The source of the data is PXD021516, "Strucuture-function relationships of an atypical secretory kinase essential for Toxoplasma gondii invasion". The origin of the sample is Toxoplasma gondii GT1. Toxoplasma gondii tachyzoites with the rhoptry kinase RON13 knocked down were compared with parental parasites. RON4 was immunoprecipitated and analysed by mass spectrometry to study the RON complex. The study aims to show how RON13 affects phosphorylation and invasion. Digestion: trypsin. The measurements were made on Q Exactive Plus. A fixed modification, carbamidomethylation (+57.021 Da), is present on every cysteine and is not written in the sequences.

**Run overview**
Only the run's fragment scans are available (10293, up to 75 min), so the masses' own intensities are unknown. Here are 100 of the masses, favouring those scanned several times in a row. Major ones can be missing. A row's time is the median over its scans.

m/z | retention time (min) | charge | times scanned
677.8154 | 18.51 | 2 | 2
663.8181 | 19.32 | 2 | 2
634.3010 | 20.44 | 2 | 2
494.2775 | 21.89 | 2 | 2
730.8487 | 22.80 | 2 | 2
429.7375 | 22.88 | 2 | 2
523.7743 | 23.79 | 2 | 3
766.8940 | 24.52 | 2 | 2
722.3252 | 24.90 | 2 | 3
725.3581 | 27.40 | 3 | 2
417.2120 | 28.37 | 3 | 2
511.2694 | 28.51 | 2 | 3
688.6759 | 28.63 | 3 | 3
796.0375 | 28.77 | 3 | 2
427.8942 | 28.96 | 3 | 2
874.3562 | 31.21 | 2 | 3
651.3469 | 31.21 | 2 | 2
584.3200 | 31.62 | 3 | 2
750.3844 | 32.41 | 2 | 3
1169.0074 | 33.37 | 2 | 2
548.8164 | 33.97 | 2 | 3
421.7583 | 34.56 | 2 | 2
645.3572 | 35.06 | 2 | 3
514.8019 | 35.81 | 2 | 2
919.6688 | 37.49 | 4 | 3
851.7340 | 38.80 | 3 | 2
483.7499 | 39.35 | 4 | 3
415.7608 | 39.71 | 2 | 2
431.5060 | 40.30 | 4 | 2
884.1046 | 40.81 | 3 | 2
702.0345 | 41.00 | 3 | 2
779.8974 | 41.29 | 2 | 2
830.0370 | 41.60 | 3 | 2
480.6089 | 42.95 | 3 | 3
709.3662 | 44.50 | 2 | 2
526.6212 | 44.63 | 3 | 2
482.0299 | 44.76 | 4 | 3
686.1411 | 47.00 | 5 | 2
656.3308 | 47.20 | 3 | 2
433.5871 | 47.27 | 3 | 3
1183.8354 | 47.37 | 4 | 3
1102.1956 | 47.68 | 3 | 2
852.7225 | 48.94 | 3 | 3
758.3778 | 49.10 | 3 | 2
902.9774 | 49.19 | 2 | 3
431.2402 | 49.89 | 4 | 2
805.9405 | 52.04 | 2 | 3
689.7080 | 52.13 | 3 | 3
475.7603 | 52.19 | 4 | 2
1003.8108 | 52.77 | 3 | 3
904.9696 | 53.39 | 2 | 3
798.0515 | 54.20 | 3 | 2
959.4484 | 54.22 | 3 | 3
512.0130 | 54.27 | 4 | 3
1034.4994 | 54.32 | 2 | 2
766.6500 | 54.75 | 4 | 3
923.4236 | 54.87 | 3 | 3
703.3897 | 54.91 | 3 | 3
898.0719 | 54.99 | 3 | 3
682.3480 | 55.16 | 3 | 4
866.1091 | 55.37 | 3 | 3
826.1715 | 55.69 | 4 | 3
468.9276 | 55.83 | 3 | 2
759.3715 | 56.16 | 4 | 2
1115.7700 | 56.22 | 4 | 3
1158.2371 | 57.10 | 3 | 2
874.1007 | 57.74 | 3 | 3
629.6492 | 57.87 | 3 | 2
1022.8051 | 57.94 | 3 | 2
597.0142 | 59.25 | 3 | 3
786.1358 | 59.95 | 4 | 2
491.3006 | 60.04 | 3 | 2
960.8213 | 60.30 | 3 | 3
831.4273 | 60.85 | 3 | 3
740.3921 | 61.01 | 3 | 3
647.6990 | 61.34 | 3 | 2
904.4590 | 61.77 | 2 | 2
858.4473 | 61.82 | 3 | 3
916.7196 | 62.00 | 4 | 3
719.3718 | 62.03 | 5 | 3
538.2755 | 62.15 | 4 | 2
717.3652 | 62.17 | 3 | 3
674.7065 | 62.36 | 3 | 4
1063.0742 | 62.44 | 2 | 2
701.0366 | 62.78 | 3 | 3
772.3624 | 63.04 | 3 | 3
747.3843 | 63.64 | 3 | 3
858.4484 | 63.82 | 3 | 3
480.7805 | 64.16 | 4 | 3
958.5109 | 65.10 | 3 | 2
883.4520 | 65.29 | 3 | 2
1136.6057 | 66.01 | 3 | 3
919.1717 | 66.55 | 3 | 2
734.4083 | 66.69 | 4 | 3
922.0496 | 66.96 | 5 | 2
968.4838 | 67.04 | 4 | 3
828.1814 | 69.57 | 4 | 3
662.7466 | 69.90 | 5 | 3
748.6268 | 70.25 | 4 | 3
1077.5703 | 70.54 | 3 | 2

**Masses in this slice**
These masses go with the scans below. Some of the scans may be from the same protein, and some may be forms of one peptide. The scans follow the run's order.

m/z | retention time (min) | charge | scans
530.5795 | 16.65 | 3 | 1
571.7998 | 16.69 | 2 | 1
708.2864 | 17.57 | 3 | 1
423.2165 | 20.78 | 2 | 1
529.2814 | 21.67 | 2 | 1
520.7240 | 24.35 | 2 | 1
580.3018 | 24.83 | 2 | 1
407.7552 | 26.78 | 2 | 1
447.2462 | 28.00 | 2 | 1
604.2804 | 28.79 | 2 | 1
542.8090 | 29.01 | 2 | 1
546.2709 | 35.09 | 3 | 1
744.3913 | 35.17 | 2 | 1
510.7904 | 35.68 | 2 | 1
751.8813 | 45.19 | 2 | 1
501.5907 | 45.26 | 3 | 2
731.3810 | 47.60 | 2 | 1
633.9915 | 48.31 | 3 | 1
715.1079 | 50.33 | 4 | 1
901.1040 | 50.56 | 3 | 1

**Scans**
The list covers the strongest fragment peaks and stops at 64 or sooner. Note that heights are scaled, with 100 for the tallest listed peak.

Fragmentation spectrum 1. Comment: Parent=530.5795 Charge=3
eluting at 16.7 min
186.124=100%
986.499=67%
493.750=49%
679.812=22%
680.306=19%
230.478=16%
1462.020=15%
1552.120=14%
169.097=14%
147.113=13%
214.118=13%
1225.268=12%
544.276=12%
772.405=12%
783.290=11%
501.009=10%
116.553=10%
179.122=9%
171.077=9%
Explained peaks: y1 (147.113), y8 (986.499), y8^2 (493.750), y9^2 (544.276), b2 (214.118), y11-18^2 (679.812), y11-17^2 (680.306), a2 (186.124)
Assignment: NVECTPEQERAEK, probability 90%

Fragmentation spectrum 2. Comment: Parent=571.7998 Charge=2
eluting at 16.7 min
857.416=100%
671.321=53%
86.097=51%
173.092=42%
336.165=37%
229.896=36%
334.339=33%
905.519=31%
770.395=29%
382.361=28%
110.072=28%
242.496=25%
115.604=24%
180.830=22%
Explained peaks: y7 (671.321), y7^2 (336.165), y8 (770.395), y9 (857.416), b2 (173.092), imm. L/I (86.097), imm. H (110.072)
Assignment: TAISVHSGGSAR, probability 90%

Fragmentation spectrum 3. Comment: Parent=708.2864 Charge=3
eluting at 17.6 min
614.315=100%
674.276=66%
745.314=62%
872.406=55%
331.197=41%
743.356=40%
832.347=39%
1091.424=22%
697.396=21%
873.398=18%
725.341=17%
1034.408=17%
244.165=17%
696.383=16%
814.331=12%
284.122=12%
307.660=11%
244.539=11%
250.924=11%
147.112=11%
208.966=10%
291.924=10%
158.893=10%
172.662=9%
Explained peaks: y1 (147.112), y2 (244.165), y3 (331.197), y6 (614.315), y6^2 (307.660), y7 (743.356), y8 (872.406), b6 (674.276), b7 (745.314), b8 (832.347), b10 (1034.408), b11 (1091.424), y7-18 (725.341), b8-18 (814.331), internal-PAD (284.122)
Assignment: RGEDSEASSDGCEEPADSPK, probability 99%

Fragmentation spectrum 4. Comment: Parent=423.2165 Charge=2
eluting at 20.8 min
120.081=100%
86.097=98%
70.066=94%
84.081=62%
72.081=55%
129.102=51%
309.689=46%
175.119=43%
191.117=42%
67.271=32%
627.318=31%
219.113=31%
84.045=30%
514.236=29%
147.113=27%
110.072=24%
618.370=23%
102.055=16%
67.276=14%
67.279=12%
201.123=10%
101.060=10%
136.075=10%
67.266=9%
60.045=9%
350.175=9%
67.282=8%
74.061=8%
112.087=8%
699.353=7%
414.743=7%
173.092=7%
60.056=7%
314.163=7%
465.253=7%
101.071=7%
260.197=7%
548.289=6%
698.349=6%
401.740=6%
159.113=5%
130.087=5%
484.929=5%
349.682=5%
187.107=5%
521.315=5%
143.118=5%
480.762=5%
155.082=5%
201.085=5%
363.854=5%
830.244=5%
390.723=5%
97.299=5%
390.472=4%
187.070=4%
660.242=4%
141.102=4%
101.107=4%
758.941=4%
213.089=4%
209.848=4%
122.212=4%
Explained peaks: y1 (175.119), y4 (514.236), y5 (627.318), y5^2 (314.163), y6^2 (349.682), b2 (219.113), a2 (191.117), imm. S (60.045), imm. L/I (86.097), imm. H (110.072), imm. R-17 (112.087), imm. F (120.081)
Assignment: FALSHDR, probability 90%

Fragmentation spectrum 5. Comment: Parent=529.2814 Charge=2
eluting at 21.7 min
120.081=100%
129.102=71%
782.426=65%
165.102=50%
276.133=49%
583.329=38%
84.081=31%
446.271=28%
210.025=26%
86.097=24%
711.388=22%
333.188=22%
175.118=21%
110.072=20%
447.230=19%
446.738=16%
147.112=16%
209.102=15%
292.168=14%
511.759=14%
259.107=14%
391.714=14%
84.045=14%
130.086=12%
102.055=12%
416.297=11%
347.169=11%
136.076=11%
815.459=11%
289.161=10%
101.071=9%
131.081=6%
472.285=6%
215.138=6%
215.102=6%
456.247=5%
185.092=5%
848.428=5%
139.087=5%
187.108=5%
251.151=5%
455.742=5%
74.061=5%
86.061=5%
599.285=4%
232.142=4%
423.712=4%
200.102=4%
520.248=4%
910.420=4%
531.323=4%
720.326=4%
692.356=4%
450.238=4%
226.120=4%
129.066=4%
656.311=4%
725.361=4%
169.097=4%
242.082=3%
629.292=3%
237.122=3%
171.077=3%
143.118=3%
Explained peaks: y1 (175.118), y2 (232.142), y3 (333.188), y4 (446.271), y5 (583.329), y5^2 (292.168), y6 (711.388), y7 (782.426), y7^2 (391.714), y8^2 (455.742), b2 (276.133), b3 (347.169), b6 (725.361), y8-18^2 (446.738), y8-17^2 (447.230), b2-17 (259.107), internal-QA (200.102), internal-LT (215.138), internal-HL (251.151), imm. T (74.061), imm. Q-17 (84.045), imm. L/I (86.097), imm. Q (101.071), imm. H (110.072), imm. F (120.081), y8^2+i (456.247)
Assignment: FQAQHLTGR, probability 99%

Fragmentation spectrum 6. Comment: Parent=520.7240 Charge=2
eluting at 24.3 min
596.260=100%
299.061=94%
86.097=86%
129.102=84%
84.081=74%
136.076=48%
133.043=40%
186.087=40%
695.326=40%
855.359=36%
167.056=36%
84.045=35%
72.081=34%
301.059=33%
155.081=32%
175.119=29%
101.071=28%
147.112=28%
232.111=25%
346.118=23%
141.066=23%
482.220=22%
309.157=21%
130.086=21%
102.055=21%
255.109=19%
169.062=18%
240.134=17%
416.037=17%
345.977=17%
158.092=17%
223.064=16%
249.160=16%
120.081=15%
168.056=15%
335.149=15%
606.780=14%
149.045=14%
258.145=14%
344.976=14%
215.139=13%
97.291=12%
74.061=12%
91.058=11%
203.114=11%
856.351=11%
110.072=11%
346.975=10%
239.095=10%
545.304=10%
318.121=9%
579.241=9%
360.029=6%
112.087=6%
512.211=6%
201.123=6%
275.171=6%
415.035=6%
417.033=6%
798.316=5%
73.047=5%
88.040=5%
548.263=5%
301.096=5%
Explained peaks: y1 (175.119), y2 (335.149), y3 (482.220), y4 (596.260), y5 (695.326), y6 (855.359), b2 (186.087), b3 (346.118), b2-17 (169.062), a2 (158.092), a3 (318.121), precursor-17^2 (512.211), imm. V (72.081), imm. R-17 (112.087), imm. F (120.081), imm. C(cam) (133.043)
Assignment: ANCVNFCR, probability 99%

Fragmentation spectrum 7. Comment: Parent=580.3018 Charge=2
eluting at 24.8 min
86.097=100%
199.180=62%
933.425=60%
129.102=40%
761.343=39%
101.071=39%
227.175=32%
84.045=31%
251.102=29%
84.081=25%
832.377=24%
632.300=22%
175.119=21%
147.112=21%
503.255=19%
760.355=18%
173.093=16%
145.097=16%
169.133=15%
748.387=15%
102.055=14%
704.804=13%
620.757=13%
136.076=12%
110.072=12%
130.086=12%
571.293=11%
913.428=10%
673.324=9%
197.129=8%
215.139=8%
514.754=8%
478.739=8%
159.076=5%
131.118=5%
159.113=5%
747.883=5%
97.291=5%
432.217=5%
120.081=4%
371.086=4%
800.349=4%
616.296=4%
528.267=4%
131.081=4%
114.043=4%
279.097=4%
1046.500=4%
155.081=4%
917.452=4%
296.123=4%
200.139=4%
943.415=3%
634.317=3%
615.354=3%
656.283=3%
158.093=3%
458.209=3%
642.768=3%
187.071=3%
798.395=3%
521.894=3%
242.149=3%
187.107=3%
Explained peaks: y1 (175.119), y3 (432.217), y4 (503.255), y5 (632.300), y6 (761.343), y7 (832.377), y8 (933.425), y9 (1046.500), b2 (227.175), y1-17 (158.093), y8-18^2 (458.209), y9-18^2 (514.754), a2 (199.180), precursor-18^2 (571.293), internal-TA-28 (145.097), internal-TA-18 (155.081), internal-TA (173.093), internal-LT-18 (197.129), internal-LT (215.139), imm. E-18 (84.045), imm. L/I (86.097), imm. Q (101.071), imm. E (102.055)
Assignment: LLTAEEAQER, probability 99%

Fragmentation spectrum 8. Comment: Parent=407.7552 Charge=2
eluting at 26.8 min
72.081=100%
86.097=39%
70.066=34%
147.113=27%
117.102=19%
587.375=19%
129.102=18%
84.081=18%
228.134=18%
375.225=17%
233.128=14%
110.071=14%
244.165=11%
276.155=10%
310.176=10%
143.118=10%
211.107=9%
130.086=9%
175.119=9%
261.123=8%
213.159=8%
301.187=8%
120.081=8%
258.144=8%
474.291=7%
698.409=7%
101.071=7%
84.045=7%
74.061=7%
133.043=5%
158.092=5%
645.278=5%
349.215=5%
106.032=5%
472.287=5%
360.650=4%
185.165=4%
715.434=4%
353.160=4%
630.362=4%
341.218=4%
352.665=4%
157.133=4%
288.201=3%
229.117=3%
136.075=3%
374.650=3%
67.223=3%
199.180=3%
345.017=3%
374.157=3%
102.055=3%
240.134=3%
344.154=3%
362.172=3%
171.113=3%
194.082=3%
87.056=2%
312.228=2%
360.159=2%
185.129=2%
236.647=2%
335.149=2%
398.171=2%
Explained peaks: y1 (147.113), y2 (276.155), y3 (375.225), y4 (474.291), y5 (587.375), y6 (715.434), b2 (228.134), b3 (341.218), y1-18 (129.102), y1-17 (130.086), y2-18 (258.144), y6-17 (698.409), y6-18^2 (349.215), b2-17 (211.107), internal-LV-28 (185.165), internal-LV (213.159), internal-VE (229.117), internal-LVV (312.228), imm. V (72.081), imm. E-18 (84.045), imm. K-17 (84.081), imm. L/I (86.097), imm. Q (101.071), imm. E (102.055)
Assignment: VQLVVEK, probability 99%

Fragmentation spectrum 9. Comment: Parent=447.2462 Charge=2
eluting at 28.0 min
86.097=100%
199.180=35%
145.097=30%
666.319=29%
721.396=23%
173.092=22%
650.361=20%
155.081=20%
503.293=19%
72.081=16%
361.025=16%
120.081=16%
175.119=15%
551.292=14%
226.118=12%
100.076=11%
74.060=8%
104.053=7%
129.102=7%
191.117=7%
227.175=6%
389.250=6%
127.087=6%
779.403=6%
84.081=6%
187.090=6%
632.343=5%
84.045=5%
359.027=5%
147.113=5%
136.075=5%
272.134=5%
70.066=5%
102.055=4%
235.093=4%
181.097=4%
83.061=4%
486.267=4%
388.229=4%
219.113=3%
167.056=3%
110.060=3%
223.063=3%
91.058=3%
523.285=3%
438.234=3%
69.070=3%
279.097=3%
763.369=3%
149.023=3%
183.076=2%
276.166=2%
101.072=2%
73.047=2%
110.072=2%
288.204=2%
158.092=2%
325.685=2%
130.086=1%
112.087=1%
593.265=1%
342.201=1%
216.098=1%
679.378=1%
Explained peaks: y1 (175.119), y2 (288.204), y3 (389.250), y4 (503.293), y5 (650.361), y5^2 (325.685), y6 (721.396), b2 (173.092), y1-17 (158.092), y4-17 (486.267), b2-18 (155.081), b3-18 (226.118), a2 (145.097), internal-AF-28 (191.117), internal-NT (216.098), internal-AF (219.113), imm. T (74.060), imm. L/I (86.097), imm. R-17 (112.087), imm. F (120.081)
Assignment: ATAFNTLR, probability 99%

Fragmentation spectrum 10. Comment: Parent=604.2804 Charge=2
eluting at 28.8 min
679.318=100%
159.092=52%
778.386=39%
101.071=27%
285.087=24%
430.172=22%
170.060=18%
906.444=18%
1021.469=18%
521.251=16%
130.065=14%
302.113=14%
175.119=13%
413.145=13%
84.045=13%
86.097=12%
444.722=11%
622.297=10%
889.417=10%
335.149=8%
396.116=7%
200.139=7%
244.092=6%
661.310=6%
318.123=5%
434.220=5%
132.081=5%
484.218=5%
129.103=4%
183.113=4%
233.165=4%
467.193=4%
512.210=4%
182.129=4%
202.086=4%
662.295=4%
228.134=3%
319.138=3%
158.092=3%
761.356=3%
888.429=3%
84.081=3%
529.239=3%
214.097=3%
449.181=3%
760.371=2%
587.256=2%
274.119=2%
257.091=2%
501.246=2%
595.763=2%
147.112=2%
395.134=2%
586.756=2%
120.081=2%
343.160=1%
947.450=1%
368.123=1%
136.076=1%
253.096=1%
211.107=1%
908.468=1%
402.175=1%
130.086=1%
Explained peaks: y1 (175.119), y2 (335.149), y3 (434.220), y4 (521.251), y5 (622.297), y6 (679.318), y7 (778.386), y8 (906.444), y9 (1021.469), b2 (302.113), b3 (430.172), b4 (529.239), y1-17 (158.092), y2-17 (318.123), y6-18 (661.310), y6-17 (662.295), y7-18 (760.371), y7-17 (761.356), y8-18 (888.429), y8-17 (889.417), y8-18^2 (444.722), b3-17 (413.145), b4-17 (512.210), a2 (274.119), a3 (402.175), a4 (501.246), precursor-17^2 (595.763), internal-QV-28 (200.139), internal-QV (228.134), internal-DQ (244.092), internal-DQV (343.160), imm. Q-17 (84.045), imm. Q (101.071), imm. W (159.092)
Assignment: WDQVGTSVCR, probability 99%

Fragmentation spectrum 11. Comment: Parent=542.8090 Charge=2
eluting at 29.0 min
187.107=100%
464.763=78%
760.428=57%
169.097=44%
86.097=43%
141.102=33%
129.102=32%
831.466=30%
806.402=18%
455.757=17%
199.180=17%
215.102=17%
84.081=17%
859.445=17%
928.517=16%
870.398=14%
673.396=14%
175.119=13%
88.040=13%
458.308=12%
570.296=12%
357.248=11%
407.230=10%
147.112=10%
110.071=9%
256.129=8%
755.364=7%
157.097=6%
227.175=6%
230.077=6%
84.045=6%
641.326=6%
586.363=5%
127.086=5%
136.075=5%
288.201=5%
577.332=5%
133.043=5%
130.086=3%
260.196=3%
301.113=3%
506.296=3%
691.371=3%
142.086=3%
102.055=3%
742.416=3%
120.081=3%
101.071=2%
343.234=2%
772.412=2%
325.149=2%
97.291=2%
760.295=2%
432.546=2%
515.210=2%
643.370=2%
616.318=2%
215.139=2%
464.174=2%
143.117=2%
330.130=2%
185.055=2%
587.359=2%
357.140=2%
Explained peaks: y1 (175.119), y2 (288.201), y4 (458.308), y5 (586.363), y6 (673.396), y7 (760.428), y8 (831.466), y9 (928.517), y9^2 (464.763), b2 (157.097), y7-18 (742.416), y8-18^2 (407.230), y9-18^2 (455.757), a2 (129.102), internal-PA-28 (141.102), internal-PA (169.097), internal-IL-28 (199.180), internal-IL (227.175), internal-PAS (256.129), imm. Q-17 (84.045), imm. L/I (86.097), imm. Q (101.071)
Assignment: GVPASSQGILR, probability 99%
Probable second peptide in the scan: DVDNAYM[+15.9949]IK (2+), giving y1 (147.112), b2 (215.102), y2 (260.196), b3 (330.130), b5 (515.210), y4 (570.296), y5 (641.326), y7 (870.398)

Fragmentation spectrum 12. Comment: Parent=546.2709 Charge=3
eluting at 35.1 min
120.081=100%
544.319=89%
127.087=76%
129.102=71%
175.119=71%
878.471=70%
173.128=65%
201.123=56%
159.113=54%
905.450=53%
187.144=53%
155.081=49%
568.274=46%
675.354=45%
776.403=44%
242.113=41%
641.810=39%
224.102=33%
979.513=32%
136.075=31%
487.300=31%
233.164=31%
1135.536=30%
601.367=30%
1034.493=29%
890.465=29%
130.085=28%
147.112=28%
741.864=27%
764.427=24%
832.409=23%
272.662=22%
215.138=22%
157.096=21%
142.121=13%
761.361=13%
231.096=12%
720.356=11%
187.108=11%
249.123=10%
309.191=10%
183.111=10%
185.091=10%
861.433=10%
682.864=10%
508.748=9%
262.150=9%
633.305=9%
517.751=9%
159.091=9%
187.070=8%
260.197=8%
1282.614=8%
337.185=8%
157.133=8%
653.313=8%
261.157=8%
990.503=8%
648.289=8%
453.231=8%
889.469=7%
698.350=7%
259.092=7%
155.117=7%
Explained peaks: y1 (175.119), y4 (487.300), y5 (544.319), y5^2 (272.662), y6 (675.354), y7 (776.403), y8 (905.450), y8^2 (453.231), y9 (1034.493), y9^2 (517.751), y10 (1135.536), y10^2 (568.274), y11 (1282.614), y11^2 (641.810), y12^2 (698.350), y13^2 (741.864), b2 (155.081), b3 (242.113), y9-18^2 (508.748), y11-17^2 (633.305), b3-18 (224.102), b4-18 (337.185), a2 (127.087), internal-PS-28 (157.096), internal-SL-28 (173.128), internal-SL-18 (183.111), internal-PS (185.091), internal-SL (201.123), internal-TE (231.096), internal-LF-28 (233.164), internal-FT (249.123), internal-EE (259.092), internal-LF (261.157), imm. F (120.081)
Assignment: GPSLFTEETMGPSKR, probability 99%

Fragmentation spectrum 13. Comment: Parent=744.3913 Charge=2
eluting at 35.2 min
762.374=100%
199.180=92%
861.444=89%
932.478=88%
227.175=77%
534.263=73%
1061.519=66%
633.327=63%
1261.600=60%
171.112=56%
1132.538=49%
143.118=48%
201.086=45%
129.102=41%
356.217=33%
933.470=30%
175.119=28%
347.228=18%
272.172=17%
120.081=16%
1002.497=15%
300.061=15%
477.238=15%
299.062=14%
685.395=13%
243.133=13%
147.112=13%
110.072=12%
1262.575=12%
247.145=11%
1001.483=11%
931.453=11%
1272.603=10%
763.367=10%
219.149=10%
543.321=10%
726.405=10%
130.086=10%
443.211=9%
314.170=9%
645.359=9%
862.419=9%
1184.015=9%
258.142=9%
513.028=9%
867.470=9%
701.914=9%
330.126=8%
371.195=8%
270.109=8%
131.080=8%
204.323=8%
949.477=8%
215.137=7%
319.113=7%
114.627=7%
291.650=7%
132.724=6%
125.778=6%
Explained peaks: y1 (175.119), y4 (477.238), y5 (534.263), y6 (633.327), y7 (762.374), y8 (861.444), y9 (932.478), y10 (1061.519), y12 (1261.600), b2 (227.175), b3 (356.217), b7 (726.405), a2 (199.180), internal-AV-28 (143.118), internal-AV (171.112), internal-EA (201.086), internal-LE-28 (215.137), internal-LE (243.133), internal-LEA (314.170), internal-AEAV (371.195), internal-LEAE (443.211)
Assignment: LLEAEAVEVGSTNR, probability 99%

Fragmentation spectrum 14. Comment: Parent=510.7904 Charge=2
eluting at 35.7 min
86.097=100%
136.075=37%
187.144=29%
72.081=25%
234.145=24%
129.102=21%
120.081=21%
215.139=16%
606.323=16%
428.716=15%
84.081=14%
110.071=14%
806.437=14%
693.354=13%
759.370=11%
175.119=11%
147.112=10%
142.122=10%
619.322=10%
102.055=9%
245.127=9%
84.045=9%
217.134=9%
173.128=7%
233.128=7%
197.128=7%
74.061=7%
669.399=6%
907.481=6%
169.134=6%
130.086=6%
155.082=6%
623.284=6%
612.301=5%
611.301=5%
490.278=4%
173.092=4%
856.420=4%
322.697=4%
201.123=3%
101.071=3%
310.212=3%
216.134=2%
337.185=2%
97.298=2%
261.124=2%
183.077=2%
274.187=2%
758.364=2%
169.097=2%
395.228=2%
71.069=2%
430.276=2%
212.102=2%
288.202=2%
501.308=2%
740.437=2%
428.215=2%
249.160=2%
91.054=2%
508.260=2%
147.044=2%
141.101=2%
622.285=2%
Explained peaks: y1 (147.112), y3 (395.228), y5 (606.323), y6 (693.354), y7 (806.437), y8 (907.481), b2 (215.139), y1-18 (129.102), y1-17 (130.086), b2-18 (197.128), b3-18 (310.212), a2 (187.144), internal-IS-28 (173.128), internal-IS (201.123), internal-PN (212.102), imm. T (74.061), imm. K-17 (84.081), imm. L/I (86.097), imm. F (120.081)
Assignment: ITISPNTFK, probability 99%

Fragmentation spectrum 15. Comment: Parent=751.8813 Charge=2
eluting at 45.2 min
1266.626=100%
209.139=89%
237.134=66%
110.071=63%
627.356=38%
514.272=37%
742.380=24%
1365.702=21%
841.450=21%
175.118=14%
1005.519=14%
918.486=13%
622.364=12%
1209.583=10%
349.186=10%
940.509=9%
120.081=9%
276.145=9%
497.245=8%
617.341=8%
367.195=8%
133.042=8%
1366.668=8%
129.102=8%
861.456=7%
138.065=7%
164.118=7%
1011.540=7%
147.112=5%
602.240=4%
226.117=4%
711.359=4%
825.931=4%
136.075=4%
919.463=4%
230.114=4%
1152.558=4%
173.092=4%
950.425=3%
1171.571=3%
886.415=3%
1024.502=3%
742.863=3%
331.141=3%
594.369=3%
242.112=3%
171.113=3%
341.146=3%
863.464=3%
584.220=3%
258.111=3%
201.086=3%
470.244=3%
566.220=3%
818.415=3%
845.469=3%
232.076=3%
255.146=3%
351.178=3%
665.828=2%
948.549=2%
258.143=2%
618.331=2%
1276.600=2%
Explained peaks: y1 (175.118), y5 (617.341), y7 (861.456), y8 (918.486), y9 (1005.519), y12 (1266.626), y13 (1365.702), b2 (237.134), b4 (351.178), b9 (886.415), b3-18 (276.145), a2 (209.139), precursor-18^2 (742.863), internal-SGP (242.112), imm. H (110.071), imm. F (120.081)
Assignment: HVGGFSGPFPMTLR, probability 99%

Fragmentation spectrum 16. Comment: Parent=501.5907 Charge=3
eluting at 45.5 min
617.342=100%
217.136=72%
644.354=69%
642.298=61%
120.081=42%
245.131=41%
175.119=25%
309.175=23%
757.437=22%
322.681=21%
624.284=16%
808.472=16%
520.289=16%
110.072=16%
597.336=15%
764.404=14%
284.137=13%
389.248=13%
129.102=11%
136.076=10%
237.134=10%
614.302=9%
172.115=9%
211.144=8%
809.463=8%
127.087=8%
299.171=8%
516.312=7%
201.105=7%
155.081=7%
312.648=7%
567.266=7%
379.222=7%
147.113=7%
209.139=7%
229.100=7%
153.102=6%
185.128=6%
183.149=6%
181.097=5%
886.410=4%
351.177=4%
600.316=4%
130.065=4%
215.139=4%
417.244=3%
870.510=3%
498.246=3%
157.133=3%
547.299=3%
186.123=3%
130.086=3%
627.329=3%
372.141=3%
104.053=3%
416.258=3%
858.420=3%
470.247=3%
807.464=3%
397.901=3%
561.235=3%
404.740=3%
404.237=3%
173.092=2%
The same neutral mass as scan 15, at another charge and at about the same time. The peaks in common include scan 15's b2, b4, y1 and y5.
Explained peaks: y1 (175.119), y3 (389.248), y4 (520.289), y5 (617.342), y5^2 (309.175), y6 (764.404), b2 (237.134), b4 (351.177), b5 (498.246), b7 (642.298), y3-18^2 (186.123), y5-17 (600.316), b6-18 (567.266), b6-18^2 (284.137), b7-18 (624.284), b7-18^2 (312.648), a2 (209.139), a5 (470.247), a7 (614.302), internal-GP-28 (127.087), internal-GP (155.081), internal-PM-28 (201.105), internal-TL (215.139), internal-PM (229.100), imm. M (104.053), imm. H (110.072), imm. F (120.081)
Assignment: HVGGFSGPFPMTLR, probability 99%

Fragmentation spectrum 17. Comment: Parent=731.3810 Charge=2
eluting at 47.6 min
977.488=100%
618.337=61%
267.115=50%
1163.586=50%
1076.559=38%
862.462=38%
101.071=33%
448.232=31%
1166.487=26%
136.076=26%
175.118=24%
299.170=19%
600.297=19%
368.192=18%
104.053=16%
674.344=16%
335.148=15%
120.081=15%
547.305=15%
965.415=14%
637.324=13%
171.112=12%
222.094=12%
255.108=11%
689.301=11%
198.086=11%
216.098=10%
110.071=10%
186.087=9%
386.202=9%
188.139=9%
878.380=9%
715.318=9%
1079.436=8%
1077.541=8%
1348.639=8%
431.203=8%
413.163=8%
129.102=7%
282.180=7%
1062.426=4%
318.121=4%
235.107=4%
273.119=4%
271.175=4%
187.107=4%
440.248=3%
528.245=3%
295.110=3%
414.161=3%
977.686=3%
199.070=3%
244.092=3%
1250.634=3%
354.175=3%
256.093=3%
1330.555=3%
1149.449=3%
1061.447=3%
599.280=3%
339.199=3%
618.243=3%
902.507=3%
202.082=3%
Explained peaks: y1 (175.118), y2 (335.148), y3 (448.232), y4 (547.305), y5 (618.337), y7 (862.462), y8 (977.488), y9 (1076.559), y10 (1163.586), b2 (171.112), b3 (299.170), b4 (386.202), b6 (600.297), y2-17 (318.121), y3-17 (431.203), y11-18^2 (637.324), b4-18 (368.192), a3 (271.175), internal-GQ (186.087), internal-SV (187.107), internal-QS-18 (198.086), internal-QS (216.098), internal-GQS-18 (255.108), internal-GQS (273.119), imm. Q (101.071), imm. M (104.053)
Assignment: LGQSVDMIAVLCR, probability 99%

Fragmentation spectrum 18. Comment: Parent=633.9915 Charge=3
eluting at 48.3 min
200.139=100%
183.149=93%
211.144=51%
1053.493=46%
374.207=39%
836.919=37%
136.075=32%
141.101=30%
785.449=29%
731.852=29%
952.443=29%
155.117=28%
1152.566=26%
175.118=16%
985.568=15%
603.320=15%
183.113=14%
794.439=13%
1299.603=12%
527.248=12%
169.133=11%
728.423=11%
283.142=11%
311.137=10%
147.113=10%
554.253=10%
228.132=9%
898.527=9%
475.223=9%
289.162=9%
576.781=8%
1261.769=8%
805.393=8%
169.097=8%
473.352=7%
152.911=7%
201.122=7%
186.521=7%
Explained peaks: y1 (175.118), y2 (289.162), y4 (475.223), y5 (603.320), y7 (805.393), y8 (952.443), y9 (1053.493), y9^2 (527.248), y10 (1152.566), y10^2 (576.781), y12^2 (731.852), y14^2 (836.919), b2 (228.132), a2 (200.139), internal-VT-18 (183.113), internal-IP-28 (183.149), internal-VT (201.122), internal-IP (211.144), internal-YF-28 (283.142), internal-YF (311.137), internal-PIY (374.207), imm. Y (136.075)
Assignment: NIPIYFVTFSDKGENR, probability 99%

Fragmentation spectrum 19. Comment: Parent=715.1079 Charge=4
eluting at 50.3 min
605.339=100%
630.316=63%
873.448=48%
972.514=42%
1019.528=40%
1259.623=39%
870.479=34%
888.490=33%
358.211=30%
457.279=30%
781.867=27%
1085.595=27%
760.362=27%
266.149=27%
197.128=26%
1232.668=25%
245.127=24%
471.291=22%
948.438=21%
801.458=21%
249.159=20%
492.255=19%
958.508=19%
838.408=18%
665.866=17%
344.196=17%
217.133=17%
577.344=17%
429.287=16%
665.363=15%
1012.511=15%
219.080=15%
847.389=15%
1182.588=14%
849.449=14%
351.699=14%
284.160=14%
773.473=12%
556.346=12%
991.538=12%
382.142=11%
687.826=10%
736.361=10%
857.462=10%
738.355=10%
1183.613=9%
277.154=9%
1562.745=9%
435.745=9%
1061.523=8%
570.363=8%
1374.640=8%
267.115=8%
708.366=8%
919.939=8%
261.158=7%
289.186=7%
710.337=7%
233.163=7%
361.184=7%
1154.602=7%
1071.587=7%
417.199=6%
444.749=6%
Explained peaks: y3 (289.186), y6 (710.337), y7 (847.389), y8 (948.438), y9 (1061.523), y11 (1259.623), y11^2 (630.316), y12 (1374.640), y12^2 (687.826), y13^2 (738.355), y14^2 (781.867), y15^2 (838.408), y16^2 (919.939), b4 (492.255), b5 (605.339), b6^2 (351.699), b7 (801.458), b8 (888.490), b8^2 (444.749), b9 (1019.528), b10 (1182.588), b8-18 (870.479), b8-18^2 (435.745), a5 (577.344), a9 (991.538), a10 (1154.602), internal-PV (197.128), internal-SM (219.080), internal-YI-28 (249.159), internal-PVS-18 (266.149), internal-YI (277.154), internal-PVS (284.160), internal-SMY (382.142), internal-LSTD (417.199)
Assignment: RATYIPVSMYLSTDPTLTHEYEAAK, probability 99%

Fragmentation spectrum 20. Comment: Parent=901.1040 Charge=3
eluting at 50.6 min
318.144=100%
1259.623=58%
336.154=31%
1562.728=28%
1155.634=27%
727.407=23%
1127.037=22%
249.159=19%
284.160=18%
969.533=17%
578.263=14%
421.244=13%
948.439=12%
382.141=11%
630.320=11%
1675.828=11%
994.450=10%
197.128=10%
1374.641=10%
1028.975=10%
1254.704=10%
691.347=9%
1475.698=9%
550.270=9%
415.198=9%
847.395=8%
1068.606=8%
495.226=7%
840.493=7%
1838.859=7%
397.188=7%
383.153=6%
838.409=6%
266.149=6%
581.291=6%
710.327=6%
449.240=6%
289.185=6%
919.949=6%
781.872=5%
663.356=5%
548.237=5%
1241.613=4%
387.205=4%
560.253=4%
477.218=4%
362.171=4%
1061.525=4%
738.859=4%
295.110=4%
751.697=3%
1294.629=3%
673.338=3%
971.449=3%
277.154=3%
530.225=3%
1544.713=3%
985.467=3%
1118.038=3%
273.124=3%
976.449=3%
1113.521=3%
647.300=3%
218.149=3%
Against scan 19, the neutral mass is about 156.11 Da lighter. Shared peaks include scan 19's y8, y9, y11, y11^2, y12, y14^2, y15^2 and y16^2.
Explained peaks: y2 (218.149), y3 (289.185), y5 (581.291), y6 (710.327), y7 (847.395), y8 (948.439), y9 (1061.525), y11 (1259.623), y11^2 (630.320), y12 (1374.641), y13 (1475.698), y14 (1562.728), y14^2 (781.872), y15 (1675.828), y15^2 (838.409), y16 (1838.859), y16^2 (919.949), y17^2 (985.467), y18^2 (1028.975), y20^2 (1127.037), b3 (336.154), b4 (449.240), y7-18^2 (415.198), y11-18 (1241.613), y14-18 (1544.713), y17-18^2 (976.449), y20-18^2 (1118.038), b3-18 (318.144), a4 (421.244), internal-PV (197.128), internal-YI-28 (249.159), internal-PVS-18 (266.149), internal-YI (277.154), internal-PVS (284.160), internal-MY (295.110), internal-SMY (382.141), internal-SMYL (495.226), internal-PVSMY (578.263), internal-PVSMYL (691.347)
Assignment: ATYIPVSMYLSTDPTLTHEYEAAK, probability 99%

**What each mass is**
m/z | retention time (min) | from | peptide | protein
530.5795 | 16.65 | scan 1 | NVECTPEQERAEK | Eukaryotic translation initiation factor 3 subunit C (A0A125YXE7)
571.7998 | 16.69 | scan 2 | TAISVHSGGSAR | Rhoptry protein ROP9 (S7UG40)
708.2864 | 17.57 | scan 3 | RGEDSEASSDGCEEPADSPK | ethanolamine kinase (A0A125YUJ4)
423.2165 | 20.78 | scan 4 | FALSHDR | Eukaryotic translation initiation factor 3 subunit C (A0A125YXE7)
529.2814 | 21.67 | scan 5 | FQAQHLTGR | Rhoptry protein ROP9 (S7UG40)
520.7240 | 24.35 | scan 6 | ANCVNFCR | Rhoptry protein ROP9 (S7UG40)
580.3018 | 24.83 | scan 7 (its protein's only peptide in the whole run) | LLTAEEAQER | Nop14-like family protein (S7W1J7) (rests on one peptide)
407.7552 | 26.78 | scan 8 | VQLVVEK | Eukaryotic translation initiation factor 3 subunit C (A0A125YXE7)
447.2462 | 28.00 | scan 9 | ATAFNTLR | Eukaryotic translation initiation factor 3 subunit C (A0A125YXE7)
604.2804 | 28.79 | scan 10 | WDQVGTSVCR | Dense granule protein GRA12 (S7VY87)
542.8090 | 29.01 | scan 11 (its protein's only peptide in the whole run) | GVPASSQGILR | Protein transport protein Sec61 subunit beta (A0A125YP58) (rests on one peptide)
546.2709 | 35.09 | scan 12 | GPSLFTEETMGPSKR | Rhoptry protein ROP9 (S7UG40)
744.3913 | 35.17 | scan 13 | LLEAEAVEVGSTNR | ethanolamine kinase (A0A125YUJ4)
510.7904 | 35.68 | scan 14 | ITISPNTFK | NADH-cytochrome b5 reductase (A0A125YJZ9)
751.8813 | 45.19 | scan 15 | HVGGFSGPFPMTLR | Dense granule protein GRA12 (S7VY87)
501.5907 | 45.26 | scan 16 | HVGGFSGPFPMTLR | Dense granule protein GRA12 (S7VY87)
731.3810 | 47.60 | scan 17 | LGQSVDMIAVLCR | Eukaryotic translation initiation factor 3 subunit C (A0A125YXE7)
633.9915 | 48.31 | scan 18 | NIPIYFVTFSDKGENR | Rhoptry protein ROP9 (S7UG40)
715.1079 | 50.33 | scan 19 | RATYIPVSMYLSTDPTLTHEYEAAK | Dense granule protein GRA12 (S7VY87)
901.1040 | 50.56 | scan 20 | ATYIPVSMYLSTDPTLTHEYEAAK | Dense granule protein GRA12 (S7VY87)

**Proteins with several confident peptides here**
- Scans 1, 4, 8, 9 and 17: 5 peptides of Eukaryotic translation initiation factor 3 subunit C (TGGT1_294620, A0A125YXE7). These scans cover residues 147-154, 319-325, 474-486, 653-665 and 875-881 of its 971 residues.
- Scans 2, 5, 6, 12 and 18: 5 peptides of Rhoptry protein ROP9 (TGGT1_243730, S7UG40). These scans cover residues 125-139, 153-161, 186-197, 222-237 and 316-323 of its 353 residues.
- Scans 3 and 13: 2 peptides of ethanolamine kinase (TGGT1_306540, A0A125YUJ4). These scans cover residues 176-189 and 335-354 of its 547 residues.
- Scans 10, 15, 16, 19 and 20: 4 peptides of Dense granule protein GRA12 (TGGT1_288650, S7VY87). These scans cover residues 44-57, 299-308 and 358-382 of its 436 residues.